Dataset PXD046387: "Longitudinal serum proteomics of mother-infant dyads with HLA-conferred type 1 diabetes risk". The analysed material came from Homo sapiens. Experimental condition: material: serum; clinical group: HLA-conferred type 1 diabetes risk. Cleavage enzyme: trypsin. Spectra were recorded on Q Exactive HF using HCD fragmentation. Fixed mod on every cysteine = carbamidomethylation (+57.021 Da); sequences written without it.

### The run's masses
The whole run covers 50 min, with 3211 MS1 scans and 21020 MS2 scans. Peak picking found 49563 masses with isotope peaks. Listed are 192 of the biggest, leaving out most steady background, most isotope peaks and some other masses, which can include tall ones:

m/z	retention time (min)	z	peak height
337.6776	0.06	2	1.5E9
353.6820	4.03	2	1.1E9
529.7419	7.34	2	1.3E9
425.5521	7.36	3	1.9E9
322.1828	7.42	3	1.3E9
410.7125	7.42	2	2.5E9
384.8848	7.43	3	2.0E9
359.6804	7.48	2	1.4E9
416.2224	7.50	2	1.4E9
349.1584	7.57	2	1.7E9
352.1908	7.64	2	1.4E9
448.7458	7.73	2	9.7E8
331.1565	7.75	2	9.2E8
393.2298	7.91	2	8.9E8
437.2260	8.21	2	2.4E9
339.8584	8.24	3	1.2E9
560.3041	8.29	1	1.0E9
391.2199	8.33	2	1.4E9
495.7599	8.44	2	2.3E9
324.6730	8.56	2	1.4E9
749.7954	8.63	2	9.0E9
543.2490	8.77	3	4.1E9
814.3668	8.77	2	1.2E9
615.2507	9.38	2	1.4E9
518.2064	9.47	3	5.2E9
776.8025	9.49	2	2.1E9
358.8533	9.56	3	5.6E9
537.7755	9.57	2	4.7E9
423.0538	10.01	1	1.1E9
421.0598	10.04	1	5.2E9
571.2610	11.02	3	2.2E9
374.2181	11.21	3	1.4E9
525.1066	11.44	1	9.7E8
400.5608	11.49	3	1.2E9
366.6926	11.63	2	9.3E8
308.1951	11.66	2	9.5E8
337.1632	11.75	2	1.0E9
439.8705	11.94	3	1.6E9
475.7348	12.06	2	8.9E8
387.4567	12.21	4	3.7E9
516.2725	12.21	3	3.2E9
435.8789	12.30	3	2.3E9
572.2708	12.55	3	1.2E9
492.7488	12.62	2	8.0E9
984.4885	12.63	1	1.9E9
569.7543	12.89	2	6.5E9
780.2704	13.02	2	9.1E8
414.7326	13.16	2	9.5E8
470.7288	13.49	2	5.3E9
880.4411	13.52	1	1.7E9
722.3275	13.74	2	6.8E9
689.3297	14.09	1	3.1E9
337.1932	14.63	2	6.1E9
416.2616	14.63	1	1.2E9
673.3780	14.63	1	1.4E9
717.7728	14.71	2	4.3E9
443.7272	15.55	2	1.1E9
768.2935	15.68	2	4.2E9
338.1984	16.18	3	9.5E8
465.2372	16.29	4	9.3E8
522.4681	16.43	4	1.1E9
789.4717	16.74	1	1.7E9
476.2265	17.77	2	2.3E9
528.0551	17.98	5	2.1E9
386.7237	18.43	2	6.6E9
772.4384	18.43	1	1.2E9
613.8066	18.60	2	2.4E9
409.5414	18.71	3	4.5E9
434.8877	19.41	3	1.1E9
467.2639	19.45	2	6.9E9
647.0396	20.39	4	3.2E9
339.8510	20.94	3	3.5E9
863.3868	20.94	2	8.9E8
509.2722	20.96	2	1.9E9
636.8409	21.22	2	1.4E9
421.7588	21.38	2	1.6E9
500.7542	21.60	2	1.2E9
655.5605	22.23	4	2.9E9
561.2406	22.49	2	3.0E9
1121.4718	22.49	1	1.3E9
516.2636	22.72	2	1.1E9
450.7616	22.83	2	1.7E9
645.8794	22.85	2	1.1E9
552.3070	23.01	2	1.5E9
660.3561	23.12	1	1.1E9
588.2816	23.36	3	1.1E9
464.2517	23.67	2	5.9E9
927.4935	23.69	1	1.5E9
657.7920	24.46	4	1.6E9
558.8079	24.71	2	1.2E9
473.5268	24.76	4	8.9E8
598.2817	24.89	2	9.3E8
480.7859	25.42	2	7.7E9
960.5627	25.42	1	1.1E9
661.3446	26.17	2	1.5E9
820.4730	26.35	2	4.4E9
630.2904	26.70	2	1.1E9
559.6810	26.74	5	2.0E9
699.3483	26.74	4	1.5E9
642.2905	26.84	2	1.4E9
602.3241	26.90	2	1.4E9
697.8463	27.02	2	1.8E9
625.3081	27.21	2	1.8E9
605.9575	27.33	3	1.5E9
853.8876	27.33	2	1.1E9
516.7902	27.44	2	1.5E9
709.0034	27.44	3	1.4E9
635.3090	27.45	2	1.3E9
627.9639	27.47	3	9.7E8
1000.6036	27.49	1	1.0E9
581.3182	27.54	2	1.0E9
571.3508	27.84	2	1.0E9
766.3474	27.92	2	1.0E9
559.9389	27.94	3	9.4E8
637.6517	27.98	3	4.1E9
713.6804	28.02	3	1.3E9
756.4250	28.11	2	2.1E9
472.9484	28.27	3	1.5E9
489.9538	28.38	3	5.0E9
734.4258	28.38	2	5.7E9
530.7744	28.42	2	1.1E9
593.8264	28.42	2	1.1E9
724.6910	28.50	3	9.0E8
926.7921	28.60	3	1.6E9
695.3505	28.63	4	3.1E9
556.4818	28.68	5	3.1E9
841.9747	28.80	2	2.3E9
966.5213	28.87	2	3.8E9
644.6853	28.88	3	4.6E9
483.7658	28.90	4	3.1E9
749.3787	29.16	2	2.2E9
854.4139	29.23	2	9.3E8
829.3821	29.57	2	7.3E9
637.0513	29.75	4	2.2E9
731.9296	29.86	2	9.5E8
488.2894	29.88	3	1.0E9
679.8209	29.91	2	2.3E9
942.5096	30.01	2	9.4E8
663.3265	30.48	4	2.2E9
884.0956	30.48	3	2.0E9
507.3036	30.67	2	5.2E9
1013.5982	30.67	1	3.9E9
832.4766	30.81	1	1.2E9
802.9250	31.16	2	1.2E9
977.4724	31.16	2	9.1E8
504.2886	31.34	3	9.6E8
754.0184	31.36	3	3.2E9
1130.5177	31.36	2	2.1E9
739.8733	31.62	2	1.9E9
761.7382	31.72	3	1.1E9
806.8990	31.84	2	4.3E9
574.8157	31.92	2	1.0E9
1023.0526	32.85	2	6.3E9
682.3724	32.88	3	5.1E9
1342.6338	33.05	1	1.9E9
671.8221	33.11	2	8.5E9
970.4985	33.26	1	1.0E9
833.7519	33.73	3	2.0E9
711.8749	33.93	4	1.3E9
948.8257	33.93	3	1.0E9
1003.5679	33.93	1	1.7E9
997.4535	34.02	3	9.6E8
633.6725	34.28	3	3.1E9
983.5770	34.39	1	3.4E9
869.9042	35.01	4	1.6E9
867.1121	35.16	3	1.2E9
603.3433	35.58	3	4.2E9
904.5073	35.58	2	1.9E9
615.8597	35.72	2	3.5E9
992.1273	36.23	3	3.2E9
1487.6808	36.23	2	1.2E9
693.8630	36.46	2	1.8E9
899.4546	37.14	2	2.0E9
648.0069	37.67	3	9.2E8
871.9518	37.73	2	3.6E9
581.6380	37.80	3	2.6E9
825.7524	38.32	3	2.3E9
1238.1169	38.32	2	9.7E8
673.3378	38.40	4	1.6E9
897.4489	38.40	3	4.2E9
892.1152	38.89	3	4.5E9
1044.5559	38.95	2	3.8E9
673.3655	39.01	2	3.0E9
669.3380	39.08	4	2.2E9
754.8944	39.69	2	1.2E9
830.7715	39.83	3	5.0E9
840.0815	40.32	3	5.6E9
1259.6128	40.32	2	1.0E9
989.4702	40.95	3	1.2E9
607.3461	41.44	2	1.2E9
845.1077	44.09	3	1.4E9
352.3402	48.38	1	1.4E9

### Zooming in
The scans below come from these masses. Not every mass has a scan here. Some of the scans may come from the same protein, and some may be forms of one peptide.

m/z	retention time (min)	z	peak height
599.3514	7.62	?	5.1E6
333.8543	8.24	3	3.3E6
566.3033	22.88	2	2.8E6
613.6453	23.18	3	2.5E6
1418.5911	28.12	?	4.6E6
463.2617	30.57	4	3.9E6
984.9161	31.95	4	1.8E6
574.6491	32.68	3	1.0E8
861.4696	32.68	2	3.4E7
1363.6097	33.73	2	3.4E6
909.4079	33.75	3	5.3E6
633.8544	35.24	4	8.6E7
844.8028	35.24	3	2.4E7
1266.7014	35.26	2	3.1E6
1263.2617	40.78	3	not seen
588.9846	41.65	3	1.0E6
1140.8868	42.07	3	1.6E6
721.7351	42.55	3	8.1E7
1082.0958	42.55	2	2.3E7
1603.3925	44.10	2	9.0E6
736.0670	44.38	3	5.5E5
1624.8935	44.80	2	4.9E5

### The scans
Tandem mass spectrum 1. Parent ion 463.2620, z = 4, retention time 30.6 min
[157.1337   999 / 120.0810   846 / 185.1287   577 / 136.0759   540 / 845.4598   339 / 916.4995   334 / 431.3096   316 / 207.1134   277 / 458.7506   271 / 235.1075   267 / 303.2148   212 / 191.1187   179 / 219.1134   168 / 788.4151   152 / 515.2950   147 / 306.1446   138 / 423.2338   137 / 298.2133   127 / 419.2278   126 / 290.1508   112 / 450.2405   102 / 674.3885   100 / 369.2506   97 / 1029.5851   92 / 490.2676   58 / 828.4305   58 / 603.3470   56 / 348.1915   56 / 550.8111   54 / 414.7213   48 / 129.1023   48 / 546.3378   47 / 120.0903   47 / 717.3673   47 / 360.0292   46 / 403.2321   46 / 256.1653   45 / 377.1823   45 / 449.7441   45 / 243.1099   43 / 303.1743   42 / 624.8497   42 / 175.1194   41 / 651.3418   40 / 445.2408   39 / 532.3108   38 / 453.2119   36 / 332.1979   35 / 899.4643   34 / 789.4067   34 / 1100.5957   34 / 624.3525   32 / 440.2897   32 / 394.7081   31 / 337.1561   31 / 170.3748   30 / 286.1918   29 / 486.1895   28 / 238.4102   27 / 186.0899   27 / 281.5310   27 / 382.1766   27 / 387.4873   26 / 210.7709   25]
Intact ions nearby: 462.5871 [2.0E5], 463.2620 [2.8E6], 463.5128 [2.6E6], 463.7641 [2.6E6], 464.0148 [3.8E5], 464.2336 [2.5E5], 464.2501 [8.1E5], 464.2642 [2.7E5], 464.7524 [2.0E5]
Interpretation: ALLAYAFALAGNQDKRK
Probability: 99%
From: Alpha-2-macroglobulin (A2M, P01023)
Ions assigned:
immonium F: 120.0810
y1-H2O: 129.1023
immonium Y: 136.0759
a2: 157.1337
b2: 185.1287
internal-AF-CO: 191.1187
internal-AY-CO: 207.1134
internal-AF: 219.1134
internal-AY: 235.1075
internal-NQ: 243.1099
internal-ALA: 256.1653
y2-NH3: 286.1918
internal-AFA: 290.1508
b3: 298.2133
y2: 303.2148
internal-AYA: 306.1446
internal-FAL: 332.1979
internal-LAY: 348.1915
b4: 369.2506
internal-YAF: 382.1766
internal-AFAL: 403.2321
y7-NH3²⁺: 414.7213
internal-LAYA: 419.2278
y7²⁺: 423.2338
y3: 431.3096
y8-H2O²⁺: 449.7441
y8-NH3²⁺: 450.2405
internal-AYAF: 453.2119
y8²⁺: 458.7506
y9²⁺: 515.2950
b5: 532.3108
y4: 546.3378
y10²⁺: 550.8111
b6: 603.3470
y11²⁺: 624.3525
y11²⁺ 13C: 624.8497
y5: 674.3885
y7-NH3: 828.4305
y7: 845.4598
y8-NH3: 899.4643
y8: 916.4995
y9: 1029.5851

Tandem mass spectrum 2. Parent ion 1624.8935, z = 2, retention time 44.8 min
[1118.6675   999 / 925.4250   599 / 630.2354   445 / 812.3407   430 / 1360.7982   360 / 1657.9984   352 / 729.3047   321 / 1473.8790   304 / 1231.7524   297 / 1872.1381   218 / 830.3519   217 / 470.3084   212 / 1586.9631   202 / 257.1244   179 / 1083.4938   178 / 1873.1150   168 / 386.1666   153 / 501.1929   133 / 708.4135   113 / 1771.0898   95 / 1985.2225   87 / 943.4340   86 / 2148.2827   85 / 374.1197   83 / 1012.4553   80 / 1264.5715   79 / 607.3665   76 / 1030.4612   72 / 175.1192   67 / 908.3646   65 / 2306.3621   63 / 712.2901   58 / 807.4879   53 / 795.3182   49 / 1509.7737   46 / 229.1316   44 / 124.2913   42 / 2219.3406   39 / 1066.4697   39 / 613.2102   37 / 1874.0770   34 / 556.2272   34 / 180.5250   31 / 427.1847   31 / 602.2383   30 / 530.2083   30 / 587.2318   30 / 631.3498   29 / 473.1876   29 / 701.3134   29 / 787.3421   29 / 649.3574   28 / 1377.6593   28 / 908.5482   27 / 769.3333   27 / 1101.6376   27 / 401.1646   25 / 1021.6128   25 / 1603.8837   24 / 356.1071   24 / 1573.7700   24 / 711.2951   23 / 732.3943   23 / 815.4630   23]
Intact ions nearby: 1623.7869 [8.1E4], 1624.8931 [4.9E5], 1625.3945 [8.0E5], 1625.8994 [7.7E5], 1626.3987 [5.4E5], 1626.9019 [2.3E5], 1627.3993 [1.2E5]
Interpretation: (+43.01)-GGVEDEVTLSAYITIALLEIPLTVTHPVVR
Probability: 90%
From: Alpha-2-macroglobulin (A2M, P01023)
Ions assigned:
y1: 175.1192
a3: 229.1316
b3: 257.1244
internal-EDE-H2O: 356.1071
internal-EDE: 374.1197
b4: 386.1666
internal-GVED: 401.1646
y4: 470.3084
internal-VEDE: 473.1876
b5: 501.1929
a6: 602.2383
y5: 607.3665
b6: 630.2354
a7: 701.3134
y6: 708.4135
b7-H2O: 711.2951
b7: 729.3047
y7: 807.4879
b8-H2O: 812.3407
b8: 830.3519
b9-H2O: 925.4250
b9: 943.4340
b10-H2O: 1012.4553
y9: 1021.6128
b10: 1030.4612
b11-H2O: 1083.4938
y10-NH3: 1101.6376
y10: 1118.6675
y11: 1231.7524
b12: 1264.5715
y12: 1360.7982
b13: 1377.6593
y13: 1473.8790
b15-H2O: 1573.7700
y14: 1586.9631
y15: 1657.9984
y16: 1771.0898
y17: 1872.1381
y18: 1985.2225
y19: 2148.2827
y20: 2219.3406
y21: 2306.3621

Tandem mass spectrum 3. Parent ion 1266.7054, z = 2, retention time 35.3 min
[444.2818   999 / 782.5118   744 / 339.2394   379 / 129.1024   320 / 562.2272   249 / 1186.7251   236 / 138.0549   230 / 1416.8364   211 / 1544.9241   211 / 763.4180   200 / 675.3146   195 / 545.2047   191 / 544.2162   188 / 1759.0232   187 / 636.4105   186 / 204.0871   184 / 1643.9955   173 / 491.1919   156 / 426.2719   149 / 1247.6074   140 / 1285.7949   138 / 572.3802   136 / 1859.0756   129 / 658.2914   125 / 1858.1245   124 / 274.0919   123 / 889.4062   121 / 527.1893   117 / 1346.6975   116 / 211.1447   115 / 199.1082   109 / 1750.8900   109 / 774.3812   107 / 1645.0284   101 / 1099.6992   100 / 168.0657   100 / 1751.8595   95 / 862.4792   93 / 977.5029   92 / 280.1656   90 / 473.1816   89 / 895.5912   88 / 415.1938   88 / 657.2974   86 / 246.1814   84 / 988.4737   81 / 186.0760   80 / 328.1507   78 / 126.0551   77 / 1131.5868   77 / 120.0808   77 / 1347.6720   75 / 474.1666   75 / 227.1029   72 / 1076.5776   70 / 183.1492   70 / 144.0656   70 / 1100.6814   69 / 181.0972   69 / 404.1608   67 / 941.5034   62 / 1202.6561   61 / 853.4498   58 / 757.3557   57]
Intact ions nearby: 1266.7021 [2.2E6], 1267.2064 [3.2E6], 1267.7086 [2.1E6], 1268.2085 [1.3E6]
Interpretation: SASNMAIVDVKMVSGFIPLKPTVK
Probability: 99%
From: Alpha-2-macroglobulin (A2M, P01023)
Ions assigned:
immonium F: 120.0808
y1-H2O: 129.1024
internal-PT-H2O: 181.0972
internal-IP-CO: 183.1492
internal-PT: 199.1082
internal-IP: 211.1447
y2: 246.1814
internal-PLK: 339.2394
internal-ASNM: 404.1608
y4-H2O: 426.2719
y4: 444.2818
b5-H2O: 473.1816
b5-NH3: 474.1666
b5: 491.1919
b6-H2O: 544.2162
b6-NH3: 545.2047
b6: 562.2272
y5: 572.3802
internal-PLKPTV: 636.4105
b7-H2O: 657.2974
b7-NH3: 658.2914
b7: 675.3146
b8-NH3: 757.3557
b8: 774.3812
y7: 782.5118
b9: 889.4062
y8: 895.5912
b10: 988.4737
y10: 1099.6992
y11: 1186.7251
b12: 1247.6074
y12: 1285.7949
b13: 1346.6975
y13: 1416.8364
y14: 1544.9241
y15: 1643.9955
b17: 1750.8900
y16: 1759.0232

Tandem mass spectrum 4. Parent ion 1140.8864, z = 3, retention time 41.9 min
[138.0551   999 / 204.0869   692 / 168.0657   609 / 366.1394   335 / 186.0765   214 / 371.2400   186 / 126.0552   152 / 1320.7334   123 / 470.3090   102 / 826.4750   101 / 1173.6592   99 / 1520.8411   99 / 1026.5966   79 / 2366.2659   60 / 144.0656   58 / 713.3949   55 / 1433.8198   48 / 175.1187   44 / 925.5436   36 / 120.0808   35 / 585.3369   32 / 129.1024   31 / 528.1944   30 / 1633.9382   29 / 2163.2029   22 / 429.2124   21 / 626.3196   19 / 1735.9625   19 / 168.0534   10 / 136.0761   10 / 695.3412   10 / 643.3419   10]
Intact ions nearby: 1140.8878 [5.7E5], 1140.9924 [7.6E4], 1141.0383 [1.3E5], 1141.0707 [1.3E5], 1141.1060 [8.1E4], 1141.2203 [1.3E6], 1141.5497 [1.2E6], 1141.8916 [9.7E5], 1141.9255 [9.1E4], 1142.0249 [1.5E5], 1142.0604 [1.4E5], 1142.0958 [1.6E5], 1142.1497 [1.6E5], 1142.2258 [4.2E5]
Interpretation: VSN(+1257.45)QTLSLFFTVLQDVPVR
Probability: 90%
From: Alpha-2-macroglobulin (A2M, P01023)
Ions assigned:
immonium F: 120.0808
HexNAc fragment oxonium: 138.0551
HexNAc fragment oxonium: 144.0656
HexNAc-2H2O oxonium: 168.0657
y1: 175.1187
HexNAc-H2O oxonium: 186.0765
HexNAc oxonium: 204.0869
HexHexNAc oxonium: 366.1394
y3: 371.2400
b4: 429.2124
y4: 470.3090
Hex2HexNAc oxonium: 528.1944
y5: 585.3369
b6-NH3: 626.3196
b6: 643.3419
y6: 713.3949
y7: 826.4750
y8: 925.5436
y9: 1026.5966
y10: 1173.6592
y11: 1320.7334
y12: 1433.8198
y13: 1520.8411
y14: 1633.9382
Y0: 2163.2029
Y1: 2366.2659

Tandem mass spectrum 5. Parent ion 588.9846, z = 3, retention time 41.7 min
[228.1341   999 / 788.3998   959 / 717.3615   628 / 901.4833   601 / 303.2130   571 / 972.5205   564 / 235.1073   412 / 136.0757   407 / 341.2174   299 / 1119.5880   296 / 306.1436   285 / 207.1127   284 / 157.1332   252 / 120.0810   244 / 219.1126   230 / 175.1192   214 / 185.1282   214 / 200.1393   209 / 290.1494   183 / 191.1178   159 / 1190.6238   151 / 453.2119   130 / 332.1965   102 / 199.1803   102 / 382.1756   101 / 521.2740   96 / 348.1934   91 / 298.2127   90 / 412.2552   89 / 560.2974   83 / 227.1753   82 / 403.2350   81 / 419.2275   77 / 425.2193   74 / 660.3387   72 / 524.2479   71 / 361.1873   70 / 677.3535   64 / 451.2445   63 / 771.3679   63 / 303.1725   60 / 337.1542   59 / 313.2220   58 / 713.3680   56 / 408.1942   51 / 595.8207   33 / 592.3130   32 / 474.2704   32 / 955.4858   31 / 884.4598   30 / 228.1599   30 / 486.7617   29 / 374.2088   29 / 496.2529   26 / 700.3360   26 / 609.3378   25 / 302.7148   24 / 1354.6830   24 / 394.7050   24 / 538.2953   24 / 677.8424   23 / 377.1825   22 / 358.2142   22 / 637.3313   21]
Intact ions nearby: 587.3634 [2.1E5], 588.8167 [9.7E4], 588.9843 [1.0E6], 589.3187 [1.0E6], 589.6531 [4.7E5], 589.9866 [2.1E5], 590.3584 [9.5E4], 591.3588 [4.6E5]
Interpretation: (+43.01)-ALLAYAFALAGNQDKR
Probability: 80%
From: Alpha-2-macroglobulin (A2M, P01023), if the peptide is right
Ions assigned:
immonium F: 120.0810
immonium Y: 136.0757
internal-LA-CO: 157.1332
y1: 175.1192
internal-LA: 185.1282
internal-AF-CO: 191.1178
internal-LL-CO: 199.1803
a2: 200.1393
internal-AY-CO: 207.1127
internal-AF: 219.1126
internal-LL: 227.1753
b2: 228.1341
internal-AY: 235.1073
internal-AFA: 290.1494
internal-LLA: 298.2127
y2: 303.2130
internal-AYA: 306.1436
a3: 313.2220
internal-FAL: 332.1965
b3: 341.2174
internal-LAY: 348.1934
internal-YAF: 382.1756
y7²⁺: 394.7050
internal-AFAL: 403.2350
b4: 412.2552
internal-LAYA: 419.2275
y8²⁺: 451.2445
internal-AYAF: 453.2119
y9²⁺: 486.7617
y10²⁺: 560.2974
y11²⁺: 595.8207
y5: 660.3387
y12²⁺: 677.3535
y6-NH3: 700.3360
y6: 717.3615
y7-NH3: 771.3679
y7: 788.3998
y8-NH3: 884.4598
y8: 901.4833
y9-NH3: 955.4858
y9: 972.5205
y10: 1119.5880
y11: 1190.6238

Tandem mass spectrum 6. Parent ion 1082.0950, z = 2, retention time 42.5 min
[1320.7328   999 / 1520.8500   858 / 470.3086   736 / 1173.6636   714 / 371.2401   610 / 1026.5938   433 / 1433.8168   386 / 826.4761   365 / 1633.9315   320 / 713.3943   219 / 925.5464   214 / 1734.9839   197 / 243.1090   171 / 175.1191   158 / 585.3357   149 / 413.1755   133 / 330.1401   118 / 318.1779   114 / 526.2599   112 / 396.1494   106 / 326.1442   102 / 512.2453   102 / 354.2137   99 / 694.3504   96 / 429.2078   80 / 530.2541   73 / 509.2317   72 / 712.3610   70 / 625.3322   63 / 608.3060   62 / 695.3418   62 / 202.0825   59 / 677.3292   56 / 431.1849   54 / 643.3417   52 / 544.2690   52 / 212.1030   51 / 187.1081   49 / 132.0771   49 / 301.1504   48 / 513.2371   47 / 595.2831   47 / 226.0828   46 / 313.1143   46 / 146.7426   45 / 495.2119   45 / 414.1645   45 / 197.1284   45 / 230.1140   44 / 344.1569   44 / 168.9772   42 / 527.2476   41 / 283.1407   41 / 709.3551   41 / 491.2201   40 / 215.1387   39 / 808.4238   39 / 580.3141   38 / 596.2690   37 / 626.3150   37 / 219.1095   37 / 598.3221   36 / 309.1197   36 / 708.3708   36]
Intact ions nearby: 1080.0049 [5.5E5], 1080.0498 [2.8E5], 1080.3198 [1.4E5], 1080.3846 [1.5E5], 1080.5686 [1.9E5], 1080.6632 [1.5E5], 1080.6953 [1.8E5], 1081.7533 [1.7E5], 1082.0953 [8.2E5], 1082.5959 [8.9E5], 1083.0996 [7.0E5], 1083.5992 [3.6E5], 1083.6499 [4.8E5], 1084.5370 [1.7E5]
Interpretation: VSNQTLSLFFTVLQDVPVR
Probability: 99%
From: Alpha-2-macroglobulin (A2M, P01023)
Ions assigned:
y1: 175.1191
b2: 187.1081
internal-VP: 197.1284
internal-SN: 202.0825
internal-QT-H2O: 212.1030
internal-TL: 215.1387
internal-QT: 230.1140
internal-NQ: 243.1090
b3-H2O: 283.1407
b3: 301.1504
internal-NQT-H2O: 326.1442
internal-SNQ: 330.1401
internal-NQT: 344.1569
y3-NH3: 354.2137
y3: 371.2401
b4: 429.2078
y4: 470.3086
b5-H2O: 512.2453
b5: 530.2541
y5: 585.3357
b6-H2O: 625.3322
b6-NH3: 626.3150
b6: 643.3417
b7-H2O: 712.3610
y6: 713.3943
y7: 826.4761
y8: 925.5464
y9: 1026.5938
y10: 1173.6636
y11: 1320.7328
y12: 1433.8168
y13: 1520.8500
y14: 1633.9315
y15: 1734.9839

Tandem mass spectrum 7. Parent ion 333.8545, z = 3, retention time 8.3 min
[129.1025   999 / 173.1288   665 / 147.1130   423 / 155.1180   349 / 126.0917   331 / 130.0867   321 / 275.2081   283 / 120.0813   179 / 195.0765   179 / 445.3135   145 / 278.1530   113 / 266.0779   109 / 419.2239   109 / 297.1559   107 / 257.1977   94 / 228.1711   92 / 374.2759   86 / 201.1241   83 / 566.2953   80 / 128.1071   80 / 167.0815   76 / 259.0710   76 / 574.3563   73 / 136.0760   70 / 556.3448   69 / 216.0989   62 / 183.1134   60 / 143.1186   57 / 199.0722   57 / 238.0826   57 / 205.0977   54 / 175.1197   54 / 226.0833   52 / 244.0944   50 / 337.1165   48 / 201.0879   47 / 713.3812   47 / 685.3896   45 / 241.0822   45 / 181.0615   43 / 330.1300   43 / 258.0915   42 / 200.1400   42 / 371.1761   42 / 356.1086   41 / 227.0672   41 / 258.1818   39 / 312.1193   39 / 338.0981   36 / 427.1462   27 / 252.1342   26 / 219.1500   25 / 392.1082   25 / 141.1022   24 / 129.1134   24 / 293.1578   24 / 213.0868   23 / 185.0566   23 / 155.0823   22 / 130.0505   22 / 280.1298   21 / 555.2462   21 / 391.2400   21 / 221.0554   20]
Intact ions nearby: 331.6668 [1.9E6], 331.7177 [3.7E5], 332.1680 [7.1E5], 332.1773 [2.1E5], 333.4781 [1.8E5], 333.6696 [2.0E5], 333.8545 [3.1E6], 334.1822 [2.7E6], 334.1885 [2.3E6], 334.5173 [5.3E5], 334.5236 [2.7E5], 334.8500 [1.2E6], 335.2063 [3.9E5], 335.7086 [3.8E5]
Interpretation: S(-18.01)LNEEAVKK
Probability: 60%
Close rivals: SLNE(-18.01)EAVKK - 25%
From: Alpha-2-macroglobulin (A2M, P01023)
Ions assigned (first sequence):
y1-H2O: 129.1025
y1-NH3: 130.0867
y1: 147.1130
a2: 155.1180
b2: 183.1134
y2-H2O: 257.1977
y2-NH3: 258.1818
y2: 275.2081
b3-NH3: 280.1298
b3: 297.1559
internal-EEA-H2O: 312.1193
internal-EEA: 330.1300
y3: 374.2759
y4: 445.3135
b5: 555.2462
y5-H2O: 556.3448
y5: 574.3563
y6-H2O: 685.3896

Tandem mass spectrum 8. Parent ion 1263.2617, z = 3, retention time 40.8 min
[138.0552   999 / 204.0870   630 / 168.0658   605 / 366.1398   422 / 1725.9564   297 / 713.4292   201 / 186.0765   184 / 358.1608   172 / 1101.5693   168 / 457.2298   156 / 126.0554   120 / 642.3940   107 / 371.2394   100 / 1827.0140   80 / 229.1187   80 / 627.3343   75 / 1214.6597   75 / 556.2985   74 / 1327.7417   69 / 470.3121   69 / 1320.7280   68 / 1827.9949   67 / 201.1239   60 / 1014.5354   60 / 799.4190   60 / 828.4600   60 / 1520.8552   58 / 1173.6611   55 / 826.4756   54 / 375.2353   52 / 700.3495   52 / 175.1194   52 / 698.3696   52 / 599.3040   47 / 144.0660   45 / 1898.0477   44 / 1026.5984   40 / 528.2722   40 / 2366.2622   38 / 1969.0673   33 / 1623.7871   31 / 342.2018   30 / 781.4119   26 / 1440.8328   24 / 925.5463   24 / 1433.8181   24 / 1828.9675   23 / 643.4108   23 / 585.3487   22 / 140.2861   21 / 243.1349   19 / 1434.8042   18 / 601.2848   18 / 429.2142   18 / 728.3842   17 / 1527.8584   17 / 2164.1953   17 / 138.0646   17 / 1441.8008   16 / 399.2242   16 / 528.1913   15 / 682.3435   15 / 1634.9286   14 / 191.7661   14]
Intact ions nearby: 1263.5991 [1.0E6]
Interpretation: none found

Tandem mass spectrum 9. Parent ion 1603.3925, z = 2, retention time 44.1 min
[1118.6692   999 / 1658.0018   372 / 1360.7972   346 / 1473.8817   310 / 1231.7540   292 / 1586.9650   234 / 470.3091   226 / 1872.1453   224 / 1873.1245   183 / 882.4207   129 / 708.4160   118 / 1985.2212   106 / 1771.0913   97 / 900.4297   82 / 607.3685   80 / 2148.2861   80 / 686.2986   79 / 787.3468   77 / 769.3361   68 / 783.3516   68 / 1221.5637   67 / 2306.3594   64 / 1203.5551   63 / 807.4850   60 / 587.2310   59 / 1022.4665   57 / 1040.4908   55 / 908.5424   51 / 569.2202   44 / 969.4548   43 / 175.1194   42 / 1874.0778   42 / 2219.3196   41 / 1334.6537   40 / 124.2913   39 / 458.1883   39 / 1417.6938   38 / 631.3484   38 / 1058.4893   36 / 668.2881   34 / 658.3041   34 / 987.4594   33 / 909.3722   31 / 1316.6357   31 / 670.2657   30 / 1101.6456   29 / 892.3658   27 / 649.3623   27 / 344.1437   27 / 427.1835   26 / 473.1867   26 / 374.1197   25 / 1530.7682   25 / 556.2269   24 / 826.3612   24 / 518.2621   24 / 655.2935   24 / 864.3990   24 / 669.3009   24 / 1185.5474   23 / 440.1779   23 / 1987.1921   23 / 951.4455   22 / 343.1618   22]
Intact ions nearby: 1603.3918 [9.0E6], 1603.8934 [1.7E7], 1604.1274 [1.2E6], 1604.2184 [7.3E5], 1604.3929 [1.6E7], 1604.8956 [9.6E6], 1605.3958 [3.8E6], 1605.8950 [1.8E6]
Against scan 2, this peptide measures about 43.00 Da lighter. Shared peaks include scan 2's y14, y15, y16, y17, y18, y19, y20 and y21. Shifted by that mass: that scan's b4 to 343.1618, b5 to 458.1883, b6 to 587.2310, b7 to 686.2986, b8 to 787.3468.
Interpretation: GGVEDEVTLSAYITIALLEIPLTVTHPVVR
Probability: 99%
From: Alpha-2-macroglobulin (A2M, P01023)
Ions assigned:
y1: 175.1194
b4: 343.1618
internal-VED: 344.1437
internal-EDE: 374.1197
b5-H2O: 440.1779
b5: 458.1883
y4: 470.3091
internal-VEDE: 473.1867
b6-H2O: 569.2202
b6: 587.2310
y5: 607.3685
a7: 658.3041
b7-H2O: 668.2881
b7: 686.2986
y6: 708.4160
b8-H2O: 769.3361
b8: 787.3468
y7: 807.4850
b9-H2O: 882.4207
b9: 900.4297
b10-H2O: 969.4548
b10: 987.4594
b11-H2O: 1040.4908
y10-NH3: 1101.6456
y10: 1118.6692
b12-H2O: 1203.5551
b12: 1221.5637
y11: 1231.7540
b13-H2O: 1316.6357
b13: 1334.6537
y12: 1360.7972
b14-H2O: 1417.6938
y13: 1473.8817
b15-H2O: 1530.7682
y14: 1586.9650
y15: 1658.0018
y16: 1771.0913
y17: 1872.1453
y18: 1985.2212
y19: 2148.2861
y20: 2219.3196
y21: 2306.3594

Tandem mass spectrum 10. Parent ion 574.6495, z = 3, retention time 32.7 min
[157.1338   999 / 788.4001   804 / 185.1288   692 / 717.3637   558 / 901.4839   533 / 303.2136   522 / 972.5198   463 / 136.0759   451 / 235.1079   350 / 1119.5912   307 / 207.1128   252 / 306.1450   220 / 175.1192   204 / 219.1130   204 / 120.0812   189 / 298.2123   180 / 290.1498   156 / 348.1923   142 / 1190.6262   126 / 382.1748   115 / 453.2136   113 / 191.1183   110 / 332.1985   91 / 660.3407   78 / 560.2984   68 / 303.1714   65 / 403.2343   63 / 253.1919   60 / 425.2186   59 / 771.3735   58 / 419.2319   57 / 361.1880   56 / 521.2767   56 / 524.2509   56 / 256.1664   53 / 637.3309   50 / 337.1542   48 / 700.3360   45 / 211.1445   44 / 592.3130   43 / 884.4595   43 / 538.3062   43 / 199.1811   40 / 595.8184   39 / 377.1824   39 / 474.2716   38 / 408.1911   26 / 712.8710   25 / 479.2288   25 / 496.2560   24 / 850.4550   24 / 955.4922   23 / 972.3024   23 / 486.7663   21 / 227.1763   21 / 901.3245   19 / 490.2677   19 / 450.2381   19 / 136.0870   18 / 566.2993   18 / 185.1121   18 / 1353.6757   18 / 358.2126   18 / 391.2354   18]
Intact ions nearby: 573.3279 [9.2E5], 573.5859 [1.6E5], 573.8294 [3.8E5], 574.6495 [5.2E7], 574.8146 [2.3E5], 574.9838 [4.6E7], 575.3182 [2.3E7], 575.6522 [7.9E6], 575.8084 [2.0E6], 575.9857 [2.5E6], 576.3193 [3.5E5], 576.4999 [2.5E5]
Against scan 1, this peptide measures about 128.09 Da lighter. Recurring here: scan 1's b2 and b3. Shifted by that mass: that scan's y2 to 175.1192 (y1 here), y3 to 303.2136 (y2 here), y7 to 717.3637 (y6 here), y8 to 788.4001 (y7 here), y9 to 901.4839 (y8 here).
Interpretation: ALLAYAFALAGNQDKR
Probability: 99%
From: Alpha-2-macroglobulin (A2M, P01023)
Ions assigned:
immonium F: 120.0812
immonium Y: 136.0759
a2: 157.1338
y1: 175.1192
b2: 185.1288
internal-AF-CO: 191.1183
internal-LL-CO: 199.1811
internal-AY-CO: 207.1128
internal-AF: 219.1130
internal-LL: 227.1763
internal-AY: 235.1079
internal-ALA: 256.1664
internal-AFA: 290.1498
b3: 298.2123
y2: 303.2136
internal-AYA: 306.1450
internal-FAL: 332.1985
internal-LAY: 348.1923
internal-YAF: 382.1748
internal-AFAL: 403.2343
internal-LAYA: 419.2319
internal-AYAF: 453.2136
y9²⁺: 486.7663
y10²⁺: 560.2984
y11²⁺: 595.8184
y5: 660.3407
y6-NH3: 700.3360
y13²⁺: 712.8710
y6: 717.3637
y7-NH3: 771.3735
y7: 788.4001
y8-NH3: 884.4595
y8: 901.4839
y9-NH3: 955.4922
y9: 972.5198
y10: 1119.5912
y11: 1190.6262

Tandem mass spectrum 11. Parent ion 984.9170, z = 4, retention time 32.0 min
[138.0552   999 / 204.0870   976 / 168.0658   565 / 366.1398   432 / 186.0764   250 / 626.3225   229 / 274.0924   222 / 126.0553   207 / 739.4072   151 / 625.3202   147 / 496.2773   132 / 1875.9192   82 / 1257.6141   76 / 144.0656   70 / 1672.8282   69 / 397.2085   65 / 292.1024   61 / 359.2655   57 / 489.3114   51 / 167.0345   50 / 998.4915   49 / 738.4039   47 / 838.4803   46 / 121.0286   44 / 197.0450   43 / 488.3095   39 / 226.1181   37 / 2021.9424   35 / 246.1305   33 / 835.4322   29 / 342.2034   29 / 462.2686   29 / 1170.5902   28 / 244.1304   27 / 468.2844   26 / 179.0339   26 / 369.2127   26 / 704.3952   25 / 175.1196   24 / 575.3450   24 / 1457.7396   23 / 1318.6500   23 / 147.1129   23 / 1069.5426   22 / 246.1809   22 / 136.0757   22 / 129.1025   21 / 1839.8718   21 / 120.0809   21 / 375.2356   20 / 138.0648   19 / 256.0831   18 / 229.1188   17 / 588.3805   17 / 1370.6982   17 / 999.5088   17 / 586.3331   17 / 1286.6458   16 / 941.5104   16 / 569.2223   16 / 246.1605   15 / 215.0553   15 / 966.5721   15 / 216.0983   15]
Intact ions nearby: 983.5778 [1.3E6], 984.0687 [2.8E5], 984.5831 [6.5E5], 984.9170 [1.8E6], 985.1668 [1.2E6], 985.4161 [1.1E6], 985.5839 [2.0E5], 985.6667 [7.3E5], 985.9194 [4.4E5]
Interpretation: N(+2262.81)TSISTAYMELSSLR selected as M+1
Probability: 90%
From: Immunoglobulin heavy variable 1-8 (IGHV1-8, P0DP01)
Ions assigned:
immonium Y: 136.0757
HexNAc fragment oxonium: 138.0552
HexNAc fragment oxonium: 144.0656
HexNAc-2H2O oxonium: 168.0658
y1: 175.1196
HexNAc-H2O oxonium: 186.0764
HexNAc oxonium: 204.0870
b2: 216.0983
NeuAc-H2O oxonium: 274.0924
NeuAc oxonium: 292.1024
HexHexNAc oxonium: 366.1398
y3: 375.2356
y4: 462.2686
y5: 575.3450
y6: 704.3952
y7: 835.4322
y8: 998.4915
y9: 1069.5426
y10: 1170.5902
y11: 1257.6141
y12: 1370.6982
y13: 1457.7396
Y0: 1672.8282
Y1: 1875.9192
Y1+Fuc: 2021.9424

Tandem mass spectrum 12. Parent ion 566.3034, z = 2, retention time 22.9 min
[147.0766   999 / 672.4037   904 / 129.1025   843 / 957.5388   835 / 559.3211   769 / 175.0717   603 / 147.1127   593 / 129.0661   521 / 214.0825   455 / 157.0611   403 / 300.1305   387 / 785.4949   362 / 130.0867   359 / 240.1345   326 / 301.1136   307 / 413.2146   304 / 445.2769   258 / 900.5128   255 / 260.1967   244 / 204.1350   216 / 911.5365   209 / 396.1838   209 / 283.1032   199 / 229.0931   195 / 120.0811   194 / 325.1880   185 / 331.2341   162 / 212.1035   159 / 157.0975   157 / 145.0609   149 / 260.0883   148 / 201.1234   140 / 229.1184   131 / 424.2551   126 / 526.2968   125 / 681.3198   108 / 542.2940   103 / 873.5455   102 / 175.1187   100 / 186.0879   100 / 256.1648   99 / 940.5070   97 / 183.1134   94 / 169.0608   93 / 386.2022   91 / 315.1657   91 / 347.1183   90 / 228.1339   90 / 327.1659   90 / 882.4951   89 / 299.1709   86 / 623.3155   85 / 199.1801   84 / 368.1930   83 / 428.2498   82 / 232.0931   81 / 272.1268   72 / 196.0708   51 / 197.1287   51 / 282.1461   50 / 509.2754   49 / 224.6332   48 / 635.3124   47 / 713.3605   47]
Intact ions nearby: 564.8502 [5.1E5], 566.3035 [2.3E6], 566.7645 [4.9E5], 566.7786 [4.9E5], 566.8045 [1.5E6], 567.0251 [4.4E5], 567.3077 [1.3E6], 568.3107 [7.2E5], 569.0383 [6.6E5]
Interpretation: SSGS(+27.99)LLNNAIK
Probability: 90%
From: Alpha-2-macroglobulin (A2M, P01023) (or a close relative)
Ions assigned:
y1-H2O: 129.1025
y1-NH3: 130.0867
internal-SG: 145.0609
a2: 147.0766
y1: 147.1127
b2-H2O: 157.0611
b2: 175.0717
internal-NA: 186.0879
internal-S(+27.99)L-CO: 201.1234
b3-H2O: 214.0825
internal-LN: 228.1339
internal-NN: 229.0931
internal-S(+27.99)L: 229.1184
b3: 232.0931
internal-SGS(+27.99): 260.0883
y2: 260.1967
internal-NAI: 299.1709
internal-NNA: 300.1305
y3: 331.2341
b4: 347.1183
internal-LNNA: 413.2146
y4-NH3: 428.2498
y4: 445.2769
y5-NH3: 542.2940
y5: 559.3211
y6: 672.4037
y7: 785.4949
y8-H2O: 882.4951
y8: 900.5128
y9-NH3: 940.5070
y9: 957.5388

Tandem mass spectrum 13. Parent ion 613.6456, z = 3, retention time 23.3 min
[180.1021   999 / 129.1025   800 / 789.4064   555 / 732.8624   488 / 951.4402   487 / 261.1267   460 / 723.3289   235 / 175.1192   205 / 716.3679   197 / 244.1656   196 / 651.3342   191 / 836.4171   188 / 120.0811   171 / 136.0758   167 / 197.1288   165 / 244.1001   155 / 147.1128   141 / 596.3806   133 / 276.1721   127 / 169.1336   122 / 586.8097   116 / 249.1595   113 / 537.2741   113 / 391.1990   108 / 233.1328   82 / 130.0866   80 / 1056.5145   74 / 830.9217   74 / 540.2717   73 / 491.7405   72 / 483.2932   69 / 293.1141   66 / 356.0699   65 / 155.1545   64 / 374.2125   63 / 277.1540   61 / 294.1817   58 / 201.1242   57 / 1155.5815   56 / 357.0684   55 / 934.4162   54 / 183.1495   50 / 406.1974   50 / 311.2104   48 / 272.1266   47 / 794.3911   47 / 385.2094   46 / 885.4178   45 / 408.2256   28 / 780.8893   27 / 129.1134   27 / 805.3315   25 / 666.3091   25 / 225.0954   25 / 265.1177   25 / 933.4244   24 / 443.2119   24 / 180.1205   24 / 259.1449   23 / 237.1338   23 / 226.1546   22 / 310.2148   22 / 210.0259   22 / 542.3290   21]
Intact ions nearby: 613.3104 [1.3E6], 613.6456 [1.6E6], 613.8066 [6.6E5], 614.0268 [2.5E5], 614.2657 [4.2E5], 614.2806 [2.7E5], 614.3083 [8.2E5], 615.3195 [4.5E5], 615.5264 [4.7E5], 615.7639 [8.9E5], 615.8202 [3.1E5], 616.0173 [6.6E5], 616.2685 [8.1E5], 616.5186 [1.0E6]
Interpretation: no reliable match

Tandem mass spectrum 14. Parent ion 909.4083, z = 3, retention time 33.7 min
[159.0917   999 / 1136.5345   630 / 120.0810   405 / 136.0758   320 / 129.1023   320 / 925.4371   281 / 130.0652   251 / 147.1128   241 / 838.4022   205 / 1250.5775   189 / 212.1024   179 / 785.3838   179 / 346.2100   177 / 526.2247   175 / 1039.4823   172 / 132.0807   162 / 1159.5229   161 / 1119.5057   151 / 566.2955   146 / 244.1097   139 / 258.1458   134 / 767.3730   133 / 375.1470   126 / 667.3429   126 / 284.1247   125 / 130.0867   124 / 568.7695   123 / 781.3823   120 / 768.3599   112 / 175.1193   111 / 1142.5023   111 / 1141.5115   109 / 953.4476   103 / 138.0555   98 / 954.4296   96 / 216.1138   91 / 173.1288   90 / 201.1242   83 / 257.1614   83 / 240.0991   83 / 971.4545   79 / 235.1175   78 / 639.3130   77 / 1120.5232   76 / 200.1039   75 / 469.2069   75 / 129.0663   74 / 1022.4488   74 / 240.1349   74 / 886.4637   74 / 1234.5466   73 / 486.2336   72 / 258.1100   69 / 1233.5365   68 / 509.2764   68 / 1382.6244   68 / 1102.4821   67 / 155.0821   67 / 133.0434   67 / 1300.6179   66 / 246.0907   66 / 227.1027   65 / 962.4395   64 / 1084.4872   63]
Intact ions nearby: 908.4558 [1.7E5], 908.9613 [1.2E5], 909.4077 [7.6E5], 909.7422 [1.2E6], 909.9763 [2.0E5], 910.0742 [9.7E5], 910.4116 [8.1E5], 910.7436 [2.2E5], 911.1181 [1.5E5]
Interpretation: QATGQGLEWMGWMNPNSGNTGYAQK
Probability: 99%
From: Immunoglobulin heavy variable 1-8 (IGHV1-8, P0DP01)
Ions assigned:
y1-H2O: 129.1023
y1-NH3: 130.0867
immonium Y: 136.0758
y1: 147.1128
immonium W: 159.0917
b2: 200.1039
internal-NP: 212.1024
internal-GW-CO: 216.1138
internal-GW: 244.1097
internal-MN: 246.0907
y2-H2O: 257.1614
y2-NH3: 258.1458
b3-NH3: 284.1247
y3: 346.2100
internal-WMG: 375.1470
b5-NH3: 469.2069
b5: 486.2336
y4: 509.2764
b6-NH3: 526.2247
y5: 566.2955
y11²⁺: 568.7695
b7-NH3: 639.3130
y6: 667.3429
b8-H2O: 767.3730
b8-NH3: 768.3599
y7: 781.3823
b8: 785.3838
y8: 838.4022
y9: 925.4371
b9-H2O: 953.4476
b9-NH3: 954.4296
b9: 971.4545
y10-NH3: 1022.4488
y10: 1039.4823
b10-H2O: 1084.4872
b10: 1102.4821
y11-NH3: 1119.5057
y11: 1136.5345
b11-H2O: 1141.5115
b11-NH3: 1142.5023
b11: 1159.5229
y12-NH3: 1233.5365
y12-NH3 13C: 1234.5466
y12: 1250.5775

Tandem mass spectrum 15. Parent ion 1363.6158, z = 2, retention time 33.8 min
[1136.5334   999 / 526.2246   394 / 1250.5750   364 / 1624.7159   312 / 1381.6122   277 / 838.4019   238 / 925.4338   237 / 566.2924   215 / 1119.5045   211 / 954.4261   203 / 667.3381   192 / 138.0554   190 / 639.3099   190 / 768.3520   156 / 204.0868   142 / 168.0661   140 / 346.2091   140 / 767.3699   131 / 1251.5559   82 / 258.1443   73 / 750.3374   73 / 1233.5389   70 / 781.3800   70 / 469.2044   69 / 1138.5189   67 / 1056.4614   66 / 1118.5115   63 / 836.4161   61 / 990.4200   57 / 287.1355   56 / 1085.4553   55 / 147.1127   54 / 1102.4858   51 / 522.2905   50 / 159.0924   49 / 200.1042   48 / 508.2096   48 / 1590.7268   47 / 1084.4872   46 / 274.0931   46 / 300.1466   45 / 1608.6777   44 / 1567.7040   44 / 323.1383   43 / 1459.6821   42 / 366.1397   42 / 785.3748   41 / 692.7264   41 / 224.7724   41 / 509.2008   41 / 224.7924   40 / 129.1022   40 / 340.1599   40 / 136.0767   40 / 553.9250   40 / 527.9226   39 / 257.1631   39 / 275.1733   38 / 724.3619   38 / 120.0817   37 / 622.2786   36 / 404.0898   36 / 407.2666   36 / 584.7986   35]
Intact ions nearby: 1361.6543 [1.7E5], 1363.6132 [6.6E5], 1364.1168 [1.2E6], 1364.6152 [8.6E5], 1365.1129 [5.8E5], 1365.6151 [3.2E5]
Same neutral mass as scan 14, at another charge and at about the same time. Shared peaks include scan 14's y3, y5, y6, y7, y8, y9, y11 and y12.
Interpretation: QATGQGLEWMGWMNPNSGNTGYAQK
Probability: 90%
From: Immunoglobulin heavy variable 1-8 (IGHV1-8, P0DP01)
Ions assigned:
y1-H2O: 129.1022
immonium Y: 136.0767
y1: 147.1127
immonium W: 159.0924
b2: 200.1042
y2-NH3: 258.1443
y2: 275.1733
internal-TGQ: 287.1355
b4-H2O: 340.1599
y3: 346.2091
b5-NH3: 469.2044
b6-NH3: 526.2246
y5: 566.2924
b7-NH3: 639.3099
y6: 667.3381
b8-H2O: 767.3699
b8-NH3: 768.3520
y7: 781.3800
b8: 785.3748
y8: 838.4019
y9: 925.4338
b9-NH3: 954.4261
b10-H2O: 1084.4872
b10-NH3: 1085.4553
b10: 1102.4858
y11-H2O: 1118.5115
y11-NH3: 1119.5045
y11: 1136.5334
y12-NH3: 1233.5389
y12: 1250.5750
y13: 1381.6122
y14: 1567.7040
y15: 1624.7159

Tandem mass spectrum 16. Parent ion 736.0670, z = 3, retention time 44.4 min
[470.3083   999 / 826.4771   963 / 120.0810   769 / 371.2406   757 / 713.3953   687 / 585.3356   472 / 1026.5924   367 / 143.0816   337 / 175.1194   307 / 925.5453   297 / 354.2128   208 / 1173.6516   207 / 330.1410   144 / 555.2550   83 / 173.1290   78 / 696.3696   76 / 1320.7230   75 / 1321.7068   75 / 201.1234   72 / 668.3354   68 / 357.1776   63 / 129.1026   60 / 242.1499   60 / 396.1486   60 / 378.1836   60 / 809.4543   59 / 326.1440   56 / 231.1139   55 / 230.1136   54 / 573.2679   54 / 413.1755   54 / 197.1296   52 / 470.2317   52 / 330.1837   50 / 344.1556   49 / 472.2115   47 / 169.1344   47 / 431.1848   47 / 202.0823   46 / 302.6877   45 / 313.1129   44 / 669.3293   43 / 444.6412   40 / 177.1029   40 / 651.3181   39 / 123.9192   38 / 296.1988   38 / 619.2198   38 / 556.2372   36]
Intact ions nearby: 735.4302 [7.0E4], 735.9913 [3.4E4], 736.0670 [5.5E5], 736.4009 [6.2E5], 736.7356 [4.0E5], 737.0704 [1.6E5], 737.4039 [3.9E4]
Relative to scan 6, this peptide measures about 43.00 Da heavier. Shared peaks include that scan's y4, y5, y6, y7, y8, y9, y10 and y11. Shifted by that mass: that scan's b2 to 230.1136, b3 to 344.1556, b4 to 472.2115, b5 to 573.2679.
Interpretation: (+43.01)-VSNQTLSLFFTVLQDVPVR
Probability: 85%
From: Alpha-2-macroglobulin (A2M, P01023)
Ions assigned:
immonium F: 120.0810
b1: 143.0816
internal-VP-CO: 169.1344
internal-LS-CO: 173.1290
y1: 175.1194
internal-VP: 197.1296
internal-LS: 201.1234
internal-SN: 202.0823
b2: 230.1136
internal-LQ: 242.1499
internal-VPV: 296.1988
b3-H2O: 326.1440
internal-SNQ: 330.1410
b3: 344.1556
y3-NH3: 354.2128
internal-LQD: 357.1776
y3: 371.2406
internal-SNQT: 431.1848
y4: 470.3083
b4: 472.2115
b5-H2O: 555.2550
b5-NH3: 556.2372
b5: 573.2679
y5: 585.3356
b6-H2O: 668.3354
y6-NH3: 696.3696
y6: 713.3953
y7-NH3: 809.4543
y7: 826.4771
y8: 925.5453
y9: 1026.5924
y10: 1173.6516
y11: 1320.7230

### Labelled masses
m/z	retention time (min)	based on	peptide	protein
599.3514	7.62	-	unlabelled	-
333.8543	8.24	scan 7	S(-18.01)LNEEAVKK (site uncertain)	A2M
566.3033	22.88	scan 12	SSGS(+27.99)LLNNAIK	A2M (or a close relative)
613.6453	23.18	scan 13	unlabelled	-
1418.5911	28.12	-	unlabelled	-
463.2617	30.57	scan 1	ALLAYAFALAGNQDKRK	A2M
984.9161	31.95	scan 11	N(+2262.81)TSISTAYMELSSLR selected as M+1	IGHV1-8
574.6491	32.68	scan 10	ALLAYAFALAGNQDKR	A2M
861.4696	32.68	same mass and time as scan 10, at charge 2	ALLAYAFALAGNQDKR	A2M
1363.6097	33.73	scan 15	QATGQGLEWMGWMNPNSGNTGYAQK	IGHV1-8
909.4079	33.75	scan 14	QATGQGLEWMGWMNPNSGNTGYAQK	IGHV1-8
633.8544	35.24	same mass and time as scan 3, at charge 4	SASNMAIVDVKMVSGFIPLKPTVK	A2M
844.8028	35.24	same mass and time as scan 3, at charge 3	SASNMAIVDVKMVSGFIPLKPTVK	A2M
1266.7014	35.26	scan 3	SASNMAIVDVKMVSGFIPLKPTVK	A2M
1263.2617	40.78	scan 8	unlabelled	-
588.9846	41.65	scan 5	(+43.01)-ALLAYAFALAGNQDKR (uncertain)	A2M, if the peptide is right
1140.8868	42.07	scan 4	VSN(+1257.45)QTLSLFFTVLQDVPVR	A2M
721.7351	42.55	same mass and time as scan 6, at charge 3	VSNQTLSLFFTVLQDVPVR	A2M
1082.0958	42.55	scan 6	VSNQTLSLFFTVLQDVPVR	A2M
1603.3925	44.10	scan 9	GGVEDEVTLSAYITIALLEIPLTVTHPVVR	A2M
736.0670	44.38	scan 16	(+43.01)-VSNQTLSLFFTVLQDVPVR	A2M
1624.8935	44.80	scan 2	(+43.01)-GGVEDEVTLSAYITIALLEIPLTVTHPVVR	A2M

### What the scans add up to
- Scans 1, 2, 3, 4, 6, 7, 9, 10, 12 and 16: 7 peptides of Alpha-2-macroglobulin (A2M, P01023). These scans cover residues 1082-1122, 1148-1164, 1169-1177, 1374-1397 and 1422-1440 of its 1474 residues. 1 of the peptides could also come from a close relative. Scan 5 may belong here too.
- Scans 11, 14 and 15: 2 peptides of Immunoglobulin heavy variable 1-8 (IGHV1-8, P0DP01). These scans cover residues 58-82 and 92-106 of its 117 residues.